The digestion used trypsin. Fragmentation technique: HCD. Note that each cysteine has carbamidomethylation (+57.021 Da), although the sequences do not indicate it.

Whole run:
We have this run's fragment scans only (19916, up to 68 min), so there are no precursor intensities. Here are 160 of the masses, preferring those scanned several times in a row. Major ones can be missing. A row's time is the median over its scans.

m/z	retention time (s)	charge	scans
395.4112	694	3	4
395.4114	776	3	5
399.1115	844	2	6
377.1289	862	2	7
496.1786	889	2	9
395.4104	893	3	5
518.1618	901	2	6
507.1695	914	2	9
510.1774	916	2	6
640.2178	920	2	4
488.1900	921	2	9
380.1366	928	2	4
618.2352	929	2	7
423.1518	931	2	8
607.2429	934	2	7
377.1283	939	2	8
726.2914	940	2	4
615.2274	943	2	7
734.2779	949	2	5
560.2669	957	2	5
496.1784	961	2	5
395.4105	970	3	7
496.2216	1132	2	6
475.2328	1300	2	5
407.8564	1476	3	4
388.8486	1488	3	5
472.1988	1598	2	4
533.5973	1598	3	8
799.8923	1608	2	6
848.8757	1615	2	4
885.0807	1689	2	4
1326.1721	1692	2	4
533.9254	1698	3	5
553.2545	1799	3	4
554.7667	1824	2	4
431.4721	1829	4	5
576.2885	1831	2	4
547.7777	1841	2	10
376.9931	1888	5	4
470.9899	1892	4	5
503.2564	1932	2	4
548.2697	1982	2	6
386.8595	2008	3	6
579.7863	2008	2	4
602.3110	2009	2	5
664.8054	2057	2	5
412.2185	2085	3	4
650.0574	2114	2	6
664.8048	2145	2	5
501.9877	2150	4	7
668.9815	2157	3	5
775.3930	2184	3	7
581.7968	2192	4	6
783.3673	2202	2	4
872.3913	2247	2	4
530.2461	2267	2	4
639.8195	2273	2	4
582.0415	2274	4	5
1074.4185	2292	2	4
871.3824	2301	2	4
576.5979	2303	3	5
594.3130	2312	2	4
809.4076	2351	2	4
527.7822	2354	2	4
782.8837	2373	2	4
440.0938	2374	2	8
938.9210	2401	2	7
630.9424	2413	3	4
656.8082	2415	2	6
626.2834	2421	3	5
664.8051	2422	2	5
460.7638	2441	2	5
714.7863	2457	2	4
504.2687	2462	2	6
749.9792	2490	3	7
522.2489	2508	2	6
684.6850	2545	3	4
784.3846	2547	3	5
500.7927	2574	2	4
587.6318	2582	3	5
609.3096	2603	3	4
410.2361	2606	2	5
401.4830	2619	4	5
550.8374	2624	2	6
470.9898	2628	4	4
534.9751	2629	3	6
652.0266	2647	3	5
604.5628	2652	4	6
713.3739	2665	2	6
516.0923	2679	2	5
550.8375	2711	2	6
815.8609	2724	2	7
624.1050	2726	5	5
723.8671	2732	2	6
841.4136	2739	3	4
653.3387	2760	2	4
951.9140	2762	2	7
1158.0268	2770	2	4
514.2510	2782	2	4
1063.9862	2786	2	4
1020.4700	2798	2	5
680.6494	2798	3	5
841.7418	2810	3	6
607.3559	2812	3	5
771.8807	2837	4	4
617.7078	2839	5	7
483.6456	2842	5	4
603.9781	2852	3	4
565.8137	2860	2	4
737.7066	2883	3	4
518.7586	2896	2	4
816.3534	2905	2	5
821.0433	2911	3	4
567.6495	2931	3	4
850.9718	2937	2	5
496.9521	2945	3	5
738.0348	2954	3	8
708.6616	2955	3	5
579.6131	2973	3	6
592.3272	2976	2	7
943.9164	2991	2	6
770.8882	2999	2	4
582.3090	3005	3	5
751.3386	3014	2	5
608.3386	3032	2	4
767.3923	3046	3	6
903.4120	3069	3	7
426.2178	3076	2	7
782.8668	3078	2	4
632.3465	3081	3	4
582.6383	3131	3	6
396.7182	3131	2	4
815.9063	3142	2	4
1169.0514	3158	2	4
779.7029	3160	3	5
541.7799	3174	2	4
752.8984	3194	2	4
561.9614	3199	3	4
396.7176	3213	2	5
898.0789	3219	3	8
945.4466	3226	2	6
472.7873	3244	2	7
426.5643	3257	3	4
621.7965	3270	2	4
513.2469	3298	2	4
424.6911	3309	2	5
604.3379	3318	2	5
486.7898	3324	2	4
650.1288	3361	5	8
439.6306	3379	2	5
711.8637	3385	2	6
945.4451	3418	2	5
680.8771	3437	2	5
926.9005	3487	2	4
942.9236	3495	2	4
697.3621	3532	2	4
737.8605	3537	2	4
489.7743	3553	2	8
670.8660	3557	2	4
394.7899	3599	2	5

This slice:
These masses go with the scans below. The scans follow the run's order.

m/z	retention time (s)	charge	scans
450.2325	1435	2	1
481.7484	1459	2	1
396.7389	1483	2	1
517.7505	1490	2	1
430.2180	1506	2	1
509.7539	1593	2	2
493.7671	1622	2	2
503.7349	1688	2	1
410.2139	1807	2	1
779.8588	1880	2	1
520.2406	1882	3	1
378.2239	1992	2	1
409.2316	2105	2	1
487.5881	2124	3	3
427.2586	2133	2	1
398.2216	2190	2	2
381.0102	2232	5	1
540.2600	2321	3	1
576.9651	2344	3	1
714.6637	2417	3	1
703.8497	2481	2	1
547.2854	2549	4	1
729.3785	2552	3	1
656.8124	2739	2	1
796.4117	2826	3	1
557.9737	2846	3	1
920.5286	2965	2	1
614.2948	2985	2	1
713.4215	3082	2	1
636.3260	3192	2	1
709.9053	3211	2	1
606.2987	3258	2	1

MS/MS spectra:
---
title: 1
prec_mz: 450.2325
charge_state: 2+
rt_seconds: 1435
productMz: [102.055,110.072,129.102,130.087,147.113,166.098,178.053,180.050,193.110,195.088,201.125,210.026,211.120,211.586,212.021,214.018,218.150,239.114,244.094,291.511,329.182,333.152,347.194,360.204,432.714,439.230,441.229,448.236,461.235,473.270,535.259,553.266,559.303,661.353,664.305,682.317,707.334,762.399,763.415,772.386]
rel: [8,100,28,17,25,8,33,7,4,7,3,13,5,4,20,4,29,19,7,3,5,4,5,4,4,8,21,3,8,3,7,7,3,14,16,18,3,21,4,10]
Possible identities:
1. HTSLNEAK	0.99
Fragment ions: 102.06 (E immonium); 110.07 (H immonium); 129.10 (y1-H2O); 130.09 (y1-NH3); 147.11 (y1); 201.13 (y2-NH3); 211.12 (a2); 218.15 (y2); 239.11 (b2); 244.09 (NE internal); 329.18 (y3-H2O); 333.15 (b6-NH3^2); 347.19 (y3); 439.23 (b4); 441.23 (p-H2O^2); 461.24 (y4); 535.26 (b5-H2O); 661.35 (y6); 664.31 (b6-H2O); 682.32 (b6); 762.40 (y7)

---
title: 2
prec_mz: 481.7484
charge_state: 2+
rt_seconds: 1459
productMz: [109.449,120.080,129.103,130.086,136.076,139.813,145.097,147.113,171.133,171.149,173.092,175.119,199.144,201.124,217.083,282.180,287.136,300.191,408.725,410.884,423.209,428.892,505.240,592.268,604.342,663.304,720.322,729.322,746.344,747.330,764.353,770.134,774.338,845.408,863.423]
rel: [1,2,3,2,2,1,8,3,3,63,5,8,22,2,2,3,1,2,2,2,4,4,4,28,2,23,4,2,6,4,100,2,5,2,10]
Possible identities:
1. VVTASNSER	0.99
Fragment ions: 145.10 (TA-CO internal); 171.15 (a2); 173.09 (TA internal); 175.12 (y1); 199.14 (b2); 201.12 (VT internal); 217.08 (SE internal); 282.18 (b3-H2O); 287.14 (y2-NH3); 300.19 (b3); 423.21 (y8-H2O^2); 505.24 (y4); 592.27 (y5); 663.30 (y6); 746.34 (y7-H2O); 747.33 (y7-NH3); 764.35 (y7); 845.41 (y8-H2O); 863.42 (y8)

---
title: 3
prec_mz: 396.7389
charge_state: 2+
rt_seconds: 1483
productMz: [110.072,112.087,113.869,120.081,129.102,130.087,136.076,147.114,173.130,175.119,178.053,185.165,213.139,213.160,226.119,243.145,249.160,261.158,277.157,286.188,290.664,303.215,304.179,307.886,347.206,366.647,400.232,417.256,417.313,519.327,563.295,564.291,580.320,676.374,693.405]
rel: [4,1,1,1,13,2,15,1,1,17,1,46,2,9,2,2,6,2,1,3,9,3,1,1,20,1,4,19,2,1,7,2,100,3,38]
Possible identities:
1. VLYGGRK	0.90
Fragment ions: 112.09 (R-NH3 immonium); 129.10 (y1-H2O); 130.09 (y1-NH3); 136.08 (Y immonium); 147.11 (y1); 185.17 (a2); 213.16 (b2); 249.16 (LY-CO internal); 277.16 (LY internal); 286.19 (y2-NH3); 290.66 (y5^2); 303.22 (y2); 347.21 (y6^2); 400.23 (y4-NH3); 417.26 (y4); 563.30 (y5-NH3); 580.32 (y5); 676.37 (y6-NH3); 693.41 (y6)

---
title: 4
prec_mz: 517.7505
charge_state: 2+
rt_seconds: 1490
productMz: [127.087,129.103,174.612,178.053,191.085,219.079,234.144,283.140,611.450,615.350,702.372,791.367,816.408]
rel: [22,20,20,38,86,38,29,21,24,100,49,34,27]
Possible identities:
1. M[Oxidation]ANSPANVSK	0.90
Fragment ions: 129.10 (y1-H2O); 191.09 (a2); 219.08 (b2); 234.14 (y2); 283.14 (PAN internal); 615.35 (y6); 702.37 (y7); 816.41 (y8)

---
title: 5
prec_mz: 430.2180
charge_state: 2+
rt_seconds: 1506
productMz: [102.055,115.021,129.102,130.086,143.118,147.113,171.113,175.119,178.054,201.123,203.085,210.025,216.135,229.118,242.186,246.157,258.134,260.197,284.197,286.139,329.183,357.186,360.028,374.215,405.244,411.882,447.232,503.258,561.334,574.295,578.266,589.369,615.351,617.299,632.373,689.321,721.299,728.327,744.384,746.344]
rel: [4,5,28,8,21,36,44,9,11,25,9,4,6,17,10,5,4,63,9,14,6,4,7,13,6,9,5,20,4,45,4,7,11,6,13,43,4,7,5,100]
Possible identities:
1. LGDAEQAR	0.99
Fragment ions: 102.06 (E immonium); 143.12 (a2); 171.11 (b2); 175.12 (y1); 246.16 (y2); 286.14 (b3); 357.19 (y3-NH3); 374.22 (y3); 503.26 (y4); 574.30 (y5); 689.32 (y6); 728.33 (y7-H2O); 746.34 (y7)

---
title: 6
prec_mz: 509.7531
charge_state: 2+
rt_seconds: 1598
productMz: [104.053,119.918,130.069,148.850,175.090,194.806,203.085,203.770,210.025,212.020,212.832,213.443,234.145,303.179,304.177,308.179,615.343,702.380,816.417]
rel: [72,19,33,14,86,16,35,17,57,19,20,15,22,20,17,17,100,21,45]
Relative to scan 4, this peptide measures about 15.99 Da lighter. The peaks in common include scan 4's y2, y6, y7 and y8. Moved by the same mass: scan 4's b2 to 203.09.
Possible identities:
1. MANSPANVSK	0.90
Fragment ions: 104.05 (M immonium); 175.09 (a2); 203.09 (b2); 234.15 (y2); 308.18 (y6^2); 615.34 (y6); 702.38 (y7); 816.42 (y8)

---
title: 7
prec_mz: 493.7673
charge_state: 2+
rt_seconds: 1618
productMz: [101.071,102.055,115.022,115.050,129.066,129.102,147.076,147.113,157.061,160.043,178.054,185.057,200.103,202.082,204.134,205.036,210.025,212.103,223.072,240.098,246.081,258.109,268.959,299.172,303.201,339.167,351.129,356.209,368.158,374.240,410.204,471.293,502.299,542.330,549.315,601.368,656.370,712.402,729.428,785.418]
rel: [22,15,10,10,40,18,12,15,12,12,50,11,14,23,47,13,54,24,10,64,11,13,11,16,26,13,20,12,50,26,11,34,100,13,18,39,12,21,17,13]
Possible identities:
1. EQQVGAAVGK	0.99
Fragment ions: 101.07 (Q immonium); 102.06 (a1); 129.07 (GA internal); 129.10 (y1-H2O); 147.11 (y1); 200.10 (GAA internal); 204.13 (y2); 240.10 (b2-H2O); 258.11 (b2); 299.17 (VGAA internal); 303.20 (y3); 368.16 (b3-H2O); 374.24 (y4); 502.30 (y6); 601.37 (y7); 712.40 (y8-NH3); 729.43 (y8)
Probably mixed in: SNENAPNIK, 2+, precursor 493.75. Ions: 202.08 (b2); 471.29 (y4); 542.33 (y5); 656.37 (y6); 785.42 (y7)

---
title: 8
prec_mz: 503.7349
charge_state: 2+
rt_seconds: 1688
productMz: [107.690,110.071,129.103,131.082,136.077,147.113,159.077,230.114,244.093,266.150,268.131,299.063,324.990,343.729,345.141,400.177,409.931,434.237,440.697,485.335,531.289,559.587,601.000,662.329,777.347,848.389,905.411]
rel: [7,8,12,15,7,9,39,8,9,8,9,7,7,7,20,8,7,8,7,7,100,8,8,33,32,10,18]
Possible identities:
1. TGADMPSTAR	0.99
Fragment ions: 131.08 (a2); 159.08 (b2); 230.11 (b3); 244.09 (GAD internal); 266.15 (y5^2); 345.14 (b4); 434.24 (y4); 531.29 (y5); 662.33 (y6); 777.35 (y7); 848.39 (y8); 905.41 (y9)

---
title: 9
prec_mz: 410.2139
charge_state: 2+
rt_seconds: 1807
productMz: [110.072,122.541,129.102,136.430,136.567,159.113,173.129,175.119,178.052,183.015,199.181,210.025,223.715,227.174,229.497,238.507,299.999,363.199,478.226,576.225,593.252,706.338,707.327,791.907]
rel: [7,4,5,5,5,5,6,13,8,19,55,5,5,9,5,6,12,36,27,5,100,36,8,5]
Possible identities:
1. LLDDTSR	0.99
Fragment ions: 175.12 (y1); 199.18 (a2); 227.17 (b2); 363.20 (y3); 478.23 (y4); 576.23 (y5-NH3); 593.25 (y5); 706.34 (y6)

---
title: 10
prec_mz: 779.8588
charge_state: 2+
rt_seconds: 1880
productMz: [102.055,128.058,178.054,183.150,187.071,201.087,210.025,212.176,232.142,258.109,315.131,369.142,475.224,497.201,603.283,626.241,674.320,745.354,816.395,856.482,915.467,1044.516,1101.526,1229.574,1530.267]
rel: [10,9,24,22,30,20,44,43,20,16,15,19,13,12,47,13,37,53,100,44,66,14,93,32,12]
Possible identities:
1. EAEGAGEVAAAGAGGEGR	0.99
Fragment ions: 102.06 (a1); 187.07 (EG internal); 201.09 (b2); 232.14 (y2); 258.11 (AEG internal); 315.13 (EGAG internal); 369.14 (b4-H2O); 475.22 (y5); 497.20 (b6-H2O); 603.28 (y7); 626.24 (b7-H2O); 674.32 (y8); 745.35 (y9); 816.40 (y10); 915.47 (y11); 1044.52 (y12); 1101.53 (y13); 1229.57 (y15)

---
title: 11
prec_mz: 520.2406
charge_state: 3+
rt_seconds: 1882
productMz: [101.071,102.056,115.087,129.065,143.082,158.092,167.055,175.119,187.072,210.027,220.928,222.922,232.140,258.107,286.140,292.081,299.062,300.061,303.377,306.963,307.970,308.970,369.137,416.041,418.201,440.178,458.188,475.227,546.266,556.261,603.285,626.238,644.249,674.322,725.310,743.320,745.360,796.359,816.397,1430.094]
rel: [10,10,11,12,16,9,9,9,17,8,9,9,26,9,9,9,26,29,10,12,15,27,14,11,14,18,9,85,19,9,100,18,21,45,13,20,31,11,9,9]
The same neutral mass as scan 10, in a different charge state and at about the same time. The peaks in common include that scan's y2, y5, y7, y8, y9 and y10.
Possible identities:
1. EAEGAGEVAAAGAGGEGR	0.99
Fragment ions: 101.07 (GA-CO internal); 102.06 (a1); 115.09 (AA-CO internal); 129.07 (GA internal); 143.08 (AA internal); 158.09 (y1-NH3); 175.12 (y1); 187.07 (EG internal); 232.14 (y2); 258.11 (AEG internal); 286.14 (GEV internal); 369.14 (b4-H2O); 418.20 (y4); 440.18 (b5-H2O); 458.19 (b5); 475.23 (y5); 546.27 (y6); 603.29 (y7); 626.24 (b7-H2O); 644.25 (b7); 674.32 (y8); 725.31 (b8-H2O); 743.32 (b8); 745.36 (y9); 816.40 (y10)

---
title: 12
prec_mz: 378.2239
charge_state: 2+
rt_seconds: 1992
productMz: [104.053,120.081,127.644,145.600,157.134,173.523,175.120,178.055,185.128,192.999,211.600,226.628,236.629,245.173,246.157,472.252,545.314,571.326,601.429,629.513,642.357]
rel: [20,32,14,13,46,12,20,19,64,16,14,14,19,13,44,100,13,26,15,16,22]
Possible identities:
1. LAVPEAR	0.98
Fragment ions: 157.13 (a2); 175.12 (y1); 185.13 (b2); 236.63 (y4^2); 246.16 (y2); 472.25 (y4); 571.33 (y5); 642.36 (y6)

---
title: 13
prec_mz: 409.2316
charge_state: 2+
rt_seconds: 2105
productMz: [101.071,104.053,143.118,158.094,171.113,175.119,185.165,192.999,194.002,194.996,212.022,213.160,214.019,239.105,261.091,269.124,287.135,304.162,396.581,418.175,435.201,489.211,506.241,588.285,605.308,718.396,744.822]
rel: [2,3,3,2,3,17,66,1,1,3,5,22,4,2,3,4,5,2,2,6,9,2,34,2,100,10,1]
Possible identities:
1. VIVAMER	0.90
Fragment ions: 104.05 (M immonium); 143.12 (VA-CO internal); 158.09 (y1-NH3); 171.11 (VA internal); 175.12 (y1); 185.17 (a2); 213.16 (b2); 261.09 (ME internal); 287.14 (y2-NH3); 304.16 (y2); 418.18 (y3-NH3); 435.20 (y3); 489.21 (y4-NH3); 506.24 (y4); 588.29 (y5-NH3); 605.31 (y5); 718.40 (y6)

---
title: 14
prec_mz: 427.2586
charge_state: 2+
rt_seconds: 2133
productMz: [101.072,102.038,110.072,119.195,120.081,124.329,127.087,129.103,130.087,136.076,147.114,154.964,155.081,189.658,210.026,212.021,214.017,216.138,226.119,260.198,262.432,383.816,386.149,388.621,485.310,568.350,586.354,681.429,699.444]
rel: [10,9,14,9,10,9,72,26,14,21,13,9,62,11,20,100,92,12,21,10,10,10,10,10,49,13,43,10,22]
Possible identities:
1. GPLTPQIK	0.90
Fragment ions: 101.07 (Q immonium); 127.09 (a2); 129.10 (y1-H2O); 130.09 (y1-NH3); 147.11 (y1); 155.08 (b2); 226.12 (PQ internal); 260.20 (y2); 485.31 (y4); 568.35 (y5-H2O); 586.35 (y5); 681.43 (y6-H2O); 699.44 (y6)

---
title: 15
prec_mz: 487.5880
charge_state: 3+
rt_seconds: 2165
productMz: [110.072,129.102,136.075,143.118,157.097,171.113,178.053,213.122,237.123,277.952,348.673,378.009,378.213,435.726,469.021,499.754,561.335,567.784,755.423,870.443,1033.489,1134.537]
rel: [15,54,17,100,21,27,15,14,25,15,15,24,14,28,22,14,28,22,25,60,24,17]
Possible identities:
1. AVGVTYDGHTALTR	0.90
Fragment ions: 110.07 (H immonium); 129.10 (VG-CO internal); 136.08 (Y immonium); 143.12 (a2); 157.10 (VG internal); 171.11 (b2); 378.21 (y7^2); 435.73 (y8^2); 561.34 (y5); 567.78 (y10^2); 755.42 (y7); 870.44 (y8)

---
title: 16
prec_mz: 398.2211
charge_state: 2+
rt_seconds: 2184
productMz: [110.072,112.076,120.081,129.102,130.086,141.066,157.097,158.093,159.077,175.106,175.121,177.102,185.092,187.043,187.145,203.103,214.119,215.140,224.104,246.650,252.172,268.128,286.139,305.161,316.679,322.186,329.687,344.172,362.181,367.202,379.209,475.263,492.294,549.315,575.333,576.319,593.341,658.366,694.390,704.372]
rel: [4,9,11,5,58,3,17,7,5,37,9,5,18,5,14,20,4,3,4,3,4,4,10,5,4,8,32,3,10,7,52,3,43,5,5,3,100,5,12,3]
Possible identities:
1. TTTLGFR	0.99
Fragment ions: 120.08 (F immonium); 158.09 (y1-NH3); 175.11 (a2); 175.12 (y1); 185.09 (b2-H2O); 187.15 (TL-CO internal); 203.10 (b2); 215.14 (TL internal); 246.65 (y4^2); 286.14 (b3-H2O); 305.16 (y2-NH3); 322.19 (y2); 362.18 (y3-NH3); 379.21 (y3); 475.26 (y4-NH3); 492.29 (y4); 575.33 (y5-H2O); 576.32 (y5-NH3); 593.34 (y5); 694.39 (y6)

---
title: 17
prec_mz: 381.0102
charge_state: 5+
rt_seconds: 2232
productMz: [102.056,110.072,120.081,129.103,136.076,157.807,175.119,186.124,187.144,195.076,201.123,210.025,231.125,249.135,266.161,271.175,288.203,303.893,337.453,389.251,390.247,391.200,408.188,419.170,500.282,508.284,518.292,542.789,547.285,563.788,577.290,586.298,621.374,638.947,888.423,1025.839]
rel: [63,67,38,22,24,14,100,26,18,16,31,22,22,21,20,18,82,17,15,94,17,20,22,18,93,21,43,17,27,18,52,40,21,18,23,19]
Possible identities:
1. KHLEINPDHSIVETLR	0.99
Fragment ions: 102.06 (E immonium); 110.07 (H immonium); 175.12 (y1); 186.12 (y3-H2O^2); 201.12 (SI internal); 249.14 (b2-NH3); 266.16 (b2); 271.18 (y2-NH3); 288.20 (y2); 389.25 (y3); 391.20 (b10^3); 500.28 (y4-H2O); 508.28 (b4); 518.29 (y4); 577.29 (b10-H2O^2); 586.30 (b10^2); 621.37 (b5)

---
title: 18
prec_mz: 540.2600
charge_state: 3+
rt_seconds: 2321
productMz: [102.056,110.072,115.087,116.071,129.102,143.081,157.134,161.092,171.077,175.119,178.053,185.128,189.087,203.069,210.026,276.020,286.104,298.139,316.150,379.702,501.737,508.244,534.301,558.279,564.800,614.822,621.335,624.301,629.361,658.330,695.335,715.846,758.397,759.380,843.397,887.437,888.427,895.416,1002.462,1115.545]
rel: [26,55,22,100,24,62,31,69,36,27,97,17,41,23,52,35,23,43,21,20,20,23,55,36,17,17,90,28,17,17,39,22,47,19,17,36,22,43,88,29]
Possible identities:
1. STDSLIDEHSPVYR	0.99
Fragment ions: 102.06 (E immonium); 110.07 (H immonium); 161.09 (a2); 171.08 (b2-H2O); 175.12 (y1); 189.09 (b2); 286.10 (b3-H2O); 298.14 (DSL-H2O internal); 316.15 (DSL internal); 379.70 (y6^2); 501.74 (y8^2); 534.30 (y4); 558.28 (y9^2); 614.82 (y10^2); 621.34 (y5); 658.33 (y11^2); 715.85 (y12^2); 758.40 (y6); 887.44 (y7); 1002.46 (y8); 1115.55 (y9)

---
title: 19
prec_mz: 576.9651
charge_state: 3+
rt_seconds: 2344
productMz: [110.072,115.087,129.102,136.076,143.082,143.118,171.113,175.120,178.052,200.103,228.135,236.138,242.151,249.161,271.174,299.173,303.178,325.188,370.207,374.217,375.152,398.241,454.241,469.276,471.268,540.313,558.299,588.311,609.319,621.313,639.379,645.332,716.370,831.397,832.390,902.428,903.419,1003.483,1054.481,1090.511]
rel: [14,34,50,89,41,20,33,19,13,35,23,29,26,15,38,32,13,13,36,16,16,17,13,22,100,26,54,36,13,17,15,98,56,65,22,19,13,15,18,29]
Possible identities:
1. AAGVAVAVSTADASSPAGAR	0.99
Fragment ions: 115.09 (a2); 143.08 (b2); 143.12 (VA-CO internal); 171.11 (VA internal); 175.12 (y1); 200.10 (b3); 228.14 (AGV internal); 236.14 (y5^2); 242.15 (AVA internal); 271.17 (a4); 299.17 (b4); 303.18 (y3); 370.21 (b5); 374.22 (y4); 375.15 (STAD internal); 454.24 (y5-NH3); 469.28 (b6); 471.27 (y5); 540.31 (b7); 558.30 (y6); 639.38 (b8); 645.33 (y7); 716.37 (y8); 831.40 (y9); 902.43 (y10); 1003.48 (y11); 1090.51 (y12)

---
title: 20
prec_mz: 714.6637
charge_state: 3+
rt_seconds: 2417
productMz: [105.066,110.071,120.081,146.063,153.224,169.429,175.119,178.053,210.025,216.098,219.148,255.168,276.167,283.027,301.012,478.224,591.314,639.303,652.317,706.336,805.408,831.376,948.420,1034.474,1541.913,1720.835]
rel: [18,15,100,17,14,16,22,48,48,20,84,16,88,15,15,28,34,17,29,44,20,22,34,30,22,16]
Possible identities:
1. VFENNNFDKNDVDLSDTR	0.99
Fragment ions: 120.08 (F immonium); 175.12 (y1); 219.15 (a2); 276.17 (y2); 478.22 (y4); 591.31 (y5); 639.30 (y11^2); 706.34 (y6); 805.41 (y7); 948.42 (y16^2); 1034.47 (y9)

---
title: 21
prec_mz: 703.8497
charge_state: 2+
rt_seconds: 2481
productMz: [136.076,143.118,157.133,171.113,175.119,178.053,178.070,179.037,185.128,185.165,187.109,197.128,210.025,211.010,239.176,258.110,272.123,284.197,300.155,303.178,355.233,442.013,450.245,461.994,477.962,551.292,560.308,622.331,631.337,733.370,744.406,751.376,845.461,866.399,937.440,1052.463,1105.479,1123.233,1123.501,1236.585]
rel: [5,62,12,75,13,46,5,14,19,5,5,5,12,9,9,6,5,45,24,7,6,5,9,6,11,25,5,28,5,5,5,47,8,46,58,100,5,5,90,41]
Possible identities:
1. AVLADADEATFQR	0.99
Fragment ions: 143.12 (a2); 157.13 (LA-CO internal); 171.11 (b2); 175.12 (y1); 185.13 (LA internal); 258.11 (ADA internal); 284.20 (b3); 300.16 (LAD internal); 303.18 (y2); 355.23 (b4); 450.25 (y3); 551.29 (y4); 622.33 (y5); 733.37 (y6-H2O); 751.38 (y6); 866.40 (y7); 937.44 (y8); 1052.46 (y9); 1123.50 (y10); 1236.59 (y11)

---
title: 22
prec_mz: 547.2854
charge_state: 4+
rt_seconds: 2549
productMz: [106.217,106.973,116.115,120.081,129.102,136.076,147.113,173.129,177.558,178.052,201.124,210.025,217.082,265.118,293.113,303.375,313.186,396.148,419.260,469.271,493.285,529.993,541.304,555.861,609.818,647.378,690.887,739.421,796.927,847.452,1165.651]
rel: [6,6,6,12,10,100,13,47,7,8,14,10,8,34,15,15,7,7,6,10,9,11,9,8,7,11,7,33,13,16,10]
Possible identities:
1. YESLTDPSKLDSGKELYIK	0.99
Fragment ions: 129.10 (y1-H2O); 136.08 (Y immonium); 147.11 (y1); 173.13 (SL-CO internal); 201.12 (SL internal); 217.08 (ES internal); 265.12 (a2); 293.11 (b2); 313.19 (y8^3); 469.27 (y8^2); 493.29 (y13^3); 647.38 (y11^2); 690.89 (y12^2); 739.42 (y13^2); 796.93 (y14^2); 847.45 (y15^2); 1165.65 (y10)

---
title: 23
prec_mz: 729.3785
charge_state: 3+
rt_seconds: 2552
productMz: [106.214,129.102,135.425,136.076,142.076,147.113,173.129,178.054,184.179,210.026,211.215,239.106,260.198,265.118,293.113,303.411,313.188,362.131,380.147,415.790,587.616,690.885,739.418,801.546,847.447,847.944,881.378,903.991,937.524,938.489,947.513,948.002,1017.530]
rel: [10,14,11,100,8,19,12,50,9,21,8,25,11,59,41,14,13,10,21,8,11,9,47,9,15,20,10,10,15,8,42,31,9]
The same neutral mass as scan 22, in a different charge state and at about the same time. The peaks in common include that scan's b2, y1, y12^2, y13^2 and y15^2.
Possible identities:
1. YESLTDPSKLDSGKELYIK	0.90
Fragment ions: 129.10 (y1-H2O); 136.08 (Y immonium); 147.11 (y1); 260.20 (y2); 265.12 (a2); 293.11 (b2); 313.19 (PSK internal); 362.13 (b3-H2O); 380.15 (b3); 690.89 (y12^2); 739.42 (y13^2); 847.45 (y15^2); 847.94 (y15^2 13C); 903.99 (y16^2); 937.52 (y8); 938.49 (y17-H2O^2); 947.51 (y17^2)

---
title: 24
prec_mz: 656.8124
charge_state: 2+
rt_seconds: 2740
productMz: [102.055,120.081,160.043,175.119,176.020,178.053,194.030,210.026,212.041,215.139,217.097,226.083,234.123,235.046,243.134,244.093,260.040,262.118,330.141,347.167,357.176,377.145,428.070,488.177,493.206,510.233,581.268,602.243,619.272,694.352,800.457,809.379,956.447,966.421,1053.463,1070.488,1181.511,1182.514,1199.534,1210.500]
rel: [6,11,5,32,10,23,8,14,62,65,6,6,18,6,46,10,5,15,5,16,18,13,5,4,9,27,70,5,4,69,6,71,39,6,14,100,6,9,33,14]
Possible identities:
1. IENFDIAYGDR	0.99
Fragment ions: 102.06 (E immonium); 120.08 (F immonium); 175.12 (y1); 215.14 (a2); 226.08 (EN-H2O internal); 234.12 (NF-CO internal); 243.13 (b2); 244.09 (EN internal); 262.12 (NF internal); 330.14 (y3-NH3); 347.17 (y3); 357.18 (b3); 377.15 (NFD internal); 493.21 (y4-NH3); 510.23 (y4); 581.27 (y5); 602.24 (b5-NH3); 619.27 (b5); 694.35 (y6); 809.38 (y7); 956.45 (y8); 1053.46 (y9-NH3); 1070.49 (y9); 1182.51 (y10-NH3); 1199.53 (y10)

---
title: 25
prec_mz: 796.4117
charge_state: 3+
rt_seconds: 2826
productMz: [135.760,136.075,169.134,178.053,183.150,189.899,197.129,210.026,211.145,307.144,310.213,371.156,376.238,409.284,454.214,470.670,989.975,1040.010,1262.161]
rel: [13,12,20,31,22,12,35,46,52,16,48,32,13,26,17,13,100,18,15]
Possible identities:
1. VPIVPGTDGPVTTKEEALEFCK	0.60
Fragment ions: 169.13 (a2); 183.15 (PI-CO internal); 197.13 (b2); 211.15 (PI internal); 307.14 (y2); 310.21 (b3); 371.16 (PGTD internal); 409.28 (b4); 454.21 (y3); 989.98 (y18^2)

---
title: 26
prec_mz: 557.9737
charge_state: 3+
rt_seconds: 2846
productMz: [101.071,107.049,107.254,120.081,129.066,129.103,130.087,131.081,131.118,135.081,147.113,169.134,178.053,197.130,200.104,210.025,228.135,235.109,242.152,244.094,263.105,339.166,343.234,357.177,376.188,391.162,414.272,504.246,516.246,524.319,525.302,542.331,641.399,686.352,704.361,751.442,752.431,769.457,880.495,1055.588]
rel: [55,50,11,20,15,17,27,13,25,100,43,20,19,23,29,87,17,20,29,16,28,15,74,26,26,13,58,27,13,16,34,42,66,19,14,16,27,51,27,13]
Possible identities:
1. LQDFLSAQQVQAPVK	0.99
Fragment ions: 101.07 (Q immonium); 120.08 (F immonium); 129.10 (y1-H2O); 130.09 (y1-NH3); 147.11 (y1); 169.13 (PV-CO internal); 197.13 (PV internal); 200.10 (AQ internal); 228.14 (QV internal); 235.11 (DF-CO internal); 242.15 (b2); 244.09 (QD internal); 263.11 (DF internal); 339.17 (b3-H2O); 343.23 (y3); 357.18 (b3); 376.19 (DFL internal); 391.16 (QDF internal); 414.27 (y4); 504.25 (b4); 525.30 (y5-NH3); 542.33 (y5); 641.40 (y6); 686.35 (b6-H2O); 704.36 (b6); 752.43 (y7-NH3); 769.46 (y7); 880.50 (y8-NH3); 1055.59 (y10)

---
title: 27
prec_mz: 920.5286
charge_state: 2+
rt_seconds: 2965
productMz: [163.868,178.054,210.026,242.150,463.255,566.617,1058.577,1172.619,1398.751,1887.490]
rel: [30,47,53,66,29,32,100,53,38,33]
Possible identities:
1. IQTVLINPNIATVQTSK	0.90
Fragment ions: 242.15 (b2); 463.26 (y4); 1058.58 (y10); 1172.62 (y11)

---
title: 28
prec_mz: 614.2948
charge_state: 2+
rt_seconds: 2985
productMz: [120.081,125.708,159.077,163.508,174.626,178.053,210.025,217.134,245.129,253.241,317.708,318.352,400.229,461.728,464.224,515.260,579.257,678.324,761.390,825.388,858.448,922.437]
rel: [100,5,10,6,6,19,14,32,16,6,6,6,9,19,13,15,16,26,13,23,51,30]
Possible identities:
1. TGFPFVDAAM[Oxidation]R	0.99
Fragment ions: 120.08 (F immonium); 159.08 (b2); 217.13 (FP-CO internal); 245.13 (FP internal); 400.23 (y4-CH4SO); 461.73 (y8^2); 464.22 (y4); 515.26 (y5-CH4SO); 579.26 (y5); 678.32 (y6); 761.39 (y7-CH4SO); 825.39 (y7); 858.45 (y8-CH4SO); 922.44 (y8)

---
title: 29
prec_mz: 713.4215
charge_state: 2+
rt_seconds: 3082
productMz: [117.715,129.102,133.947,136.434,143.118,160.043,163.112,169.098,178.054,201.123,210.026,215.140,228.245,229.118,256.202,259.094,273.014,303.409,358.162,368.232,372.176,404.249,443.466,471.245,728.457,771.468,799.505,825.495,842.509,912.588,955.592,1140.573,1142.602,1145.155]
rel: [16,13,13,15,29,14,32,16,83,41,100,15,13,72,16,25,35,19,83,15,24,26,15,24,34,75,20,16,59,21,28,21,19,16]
Possible identities:
1. VEEILAPLR[Deamidated]ASVK	0.90
Fragment ions: 129.10 (y1-H2O); 201.12 (a2); 229.12 (b2); 358.16 (b3); 372.18 (EEI internal); 404.25 (y4); 471.25 (b4); 771.47 (y7); 842.51 (y8); 955.59 (y9)

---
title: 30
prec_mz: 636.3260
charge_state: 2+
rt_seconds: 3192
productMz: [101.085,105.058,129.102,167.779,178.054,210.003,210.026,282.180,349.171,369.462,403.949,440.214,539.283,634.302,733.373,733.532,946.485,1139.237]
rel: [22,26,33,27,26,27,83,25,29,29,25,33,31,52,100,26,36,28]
Possible identities:
1. [Gln->pyro-Glu]-QTLNVVDVASDK	0.90
Fragment ions: 129.10 (y1-H2O); 349.17 (y3); 440.21 (b4); 539.28 (b5); 634.30 (y6); 733.37 (y7); 946.49 (y9)

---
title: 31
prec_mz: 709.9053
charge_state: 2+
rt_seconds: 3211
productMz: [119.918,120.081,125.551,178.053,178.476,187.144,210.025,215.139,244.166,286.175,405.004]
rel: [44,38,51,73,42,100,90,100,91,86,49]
Possible identities:
1. TLAFAGLYQPIPK	0.90
Fragment ions: 120.08 (F immonium); 187.14 (a2); 215.14 (b2); 244.17 (y2); 286.18 (b3)

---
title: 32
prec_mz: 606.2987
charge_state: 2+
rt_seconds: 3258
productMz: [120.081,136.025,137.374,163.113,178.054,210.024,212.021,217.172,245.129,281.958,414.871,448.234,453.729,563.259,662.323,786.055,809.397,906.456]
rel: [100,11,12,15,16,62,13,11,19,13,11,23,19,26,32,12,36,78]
Against scan 28, the neutral mass is about 15.99 Da lighter. Moved by the same mass: that scan's y4 to 448.23, y5 to 563.26, y6 to 662.32, y7 to 809.40, y8 to 906.46.
Possible identities:
1. TGFPFVDAAMR	0.99
Fragment ions: 120.08 (F immonium); 245.13 (FP internal); 448.23 (y4); 453.73 (y8^2); 563.26 (y5); 662.32 (y6); 809.40 (y7); 906.46 (y8)

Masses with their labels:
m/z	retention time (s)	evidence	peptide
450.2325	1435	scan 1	HTSLNEAK
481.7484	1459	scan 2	VVTASNSER
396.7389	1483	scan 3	VLYGGRK
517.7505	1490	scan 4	M[Oxidation]ANSPANVSK
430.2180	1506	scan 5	LGDAEQAR
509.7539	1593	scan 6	MANSPANVSK
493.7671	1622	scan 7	EQQVGAAVGK
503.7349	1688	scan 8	TGADMPSTAR
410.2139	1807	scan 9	LLDDTSR
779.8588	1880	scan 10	EAEGAGEVAAAGAGGEGR
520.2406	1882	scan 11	EAEGAGEVAAAGAGGEGR
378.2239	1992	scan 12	LAVPEAR
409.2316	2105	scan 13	VIVAMER
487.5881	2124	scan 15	AVGVTYDGHTALTR
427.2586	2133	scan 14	GPLTPQIK
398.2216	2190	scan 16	TTTLGFR
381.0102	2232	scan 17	KHLEINPDHSIVETLR
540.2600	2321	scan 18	STDSLIDEHSPVYR
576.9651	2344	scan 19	AAGVAVAVSTADASSPAGAR
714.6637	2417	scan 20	VFENNNFDKNDVDLSDTR
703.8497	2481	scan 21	AVLADADEATFQR
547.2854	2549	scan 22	YESLTDPSKLDSGKELYIK
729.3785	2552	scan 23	YESLTDPSKLDSGKELYIK
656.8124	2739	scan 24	IENFDIAYGDR
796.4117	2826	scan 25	VPIVPGTDGPVTTKEEALEFCK (uncertain)
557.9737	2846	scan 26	LQDFLSAQQVQAPVK
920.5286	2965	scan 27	IQTVLINPNIATVQTSK
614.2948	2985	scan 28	TGFPFVDAAM[Oxidation]R
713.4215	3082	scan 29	VEEILAPLR[Deamidated]ASVK
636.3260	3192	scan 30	[Gln->pyro-Glu]-QTLNVVDVASDK
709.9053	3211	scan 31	TLAFAGLYQPIPK
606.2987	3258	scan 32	TGFPFVDAAMR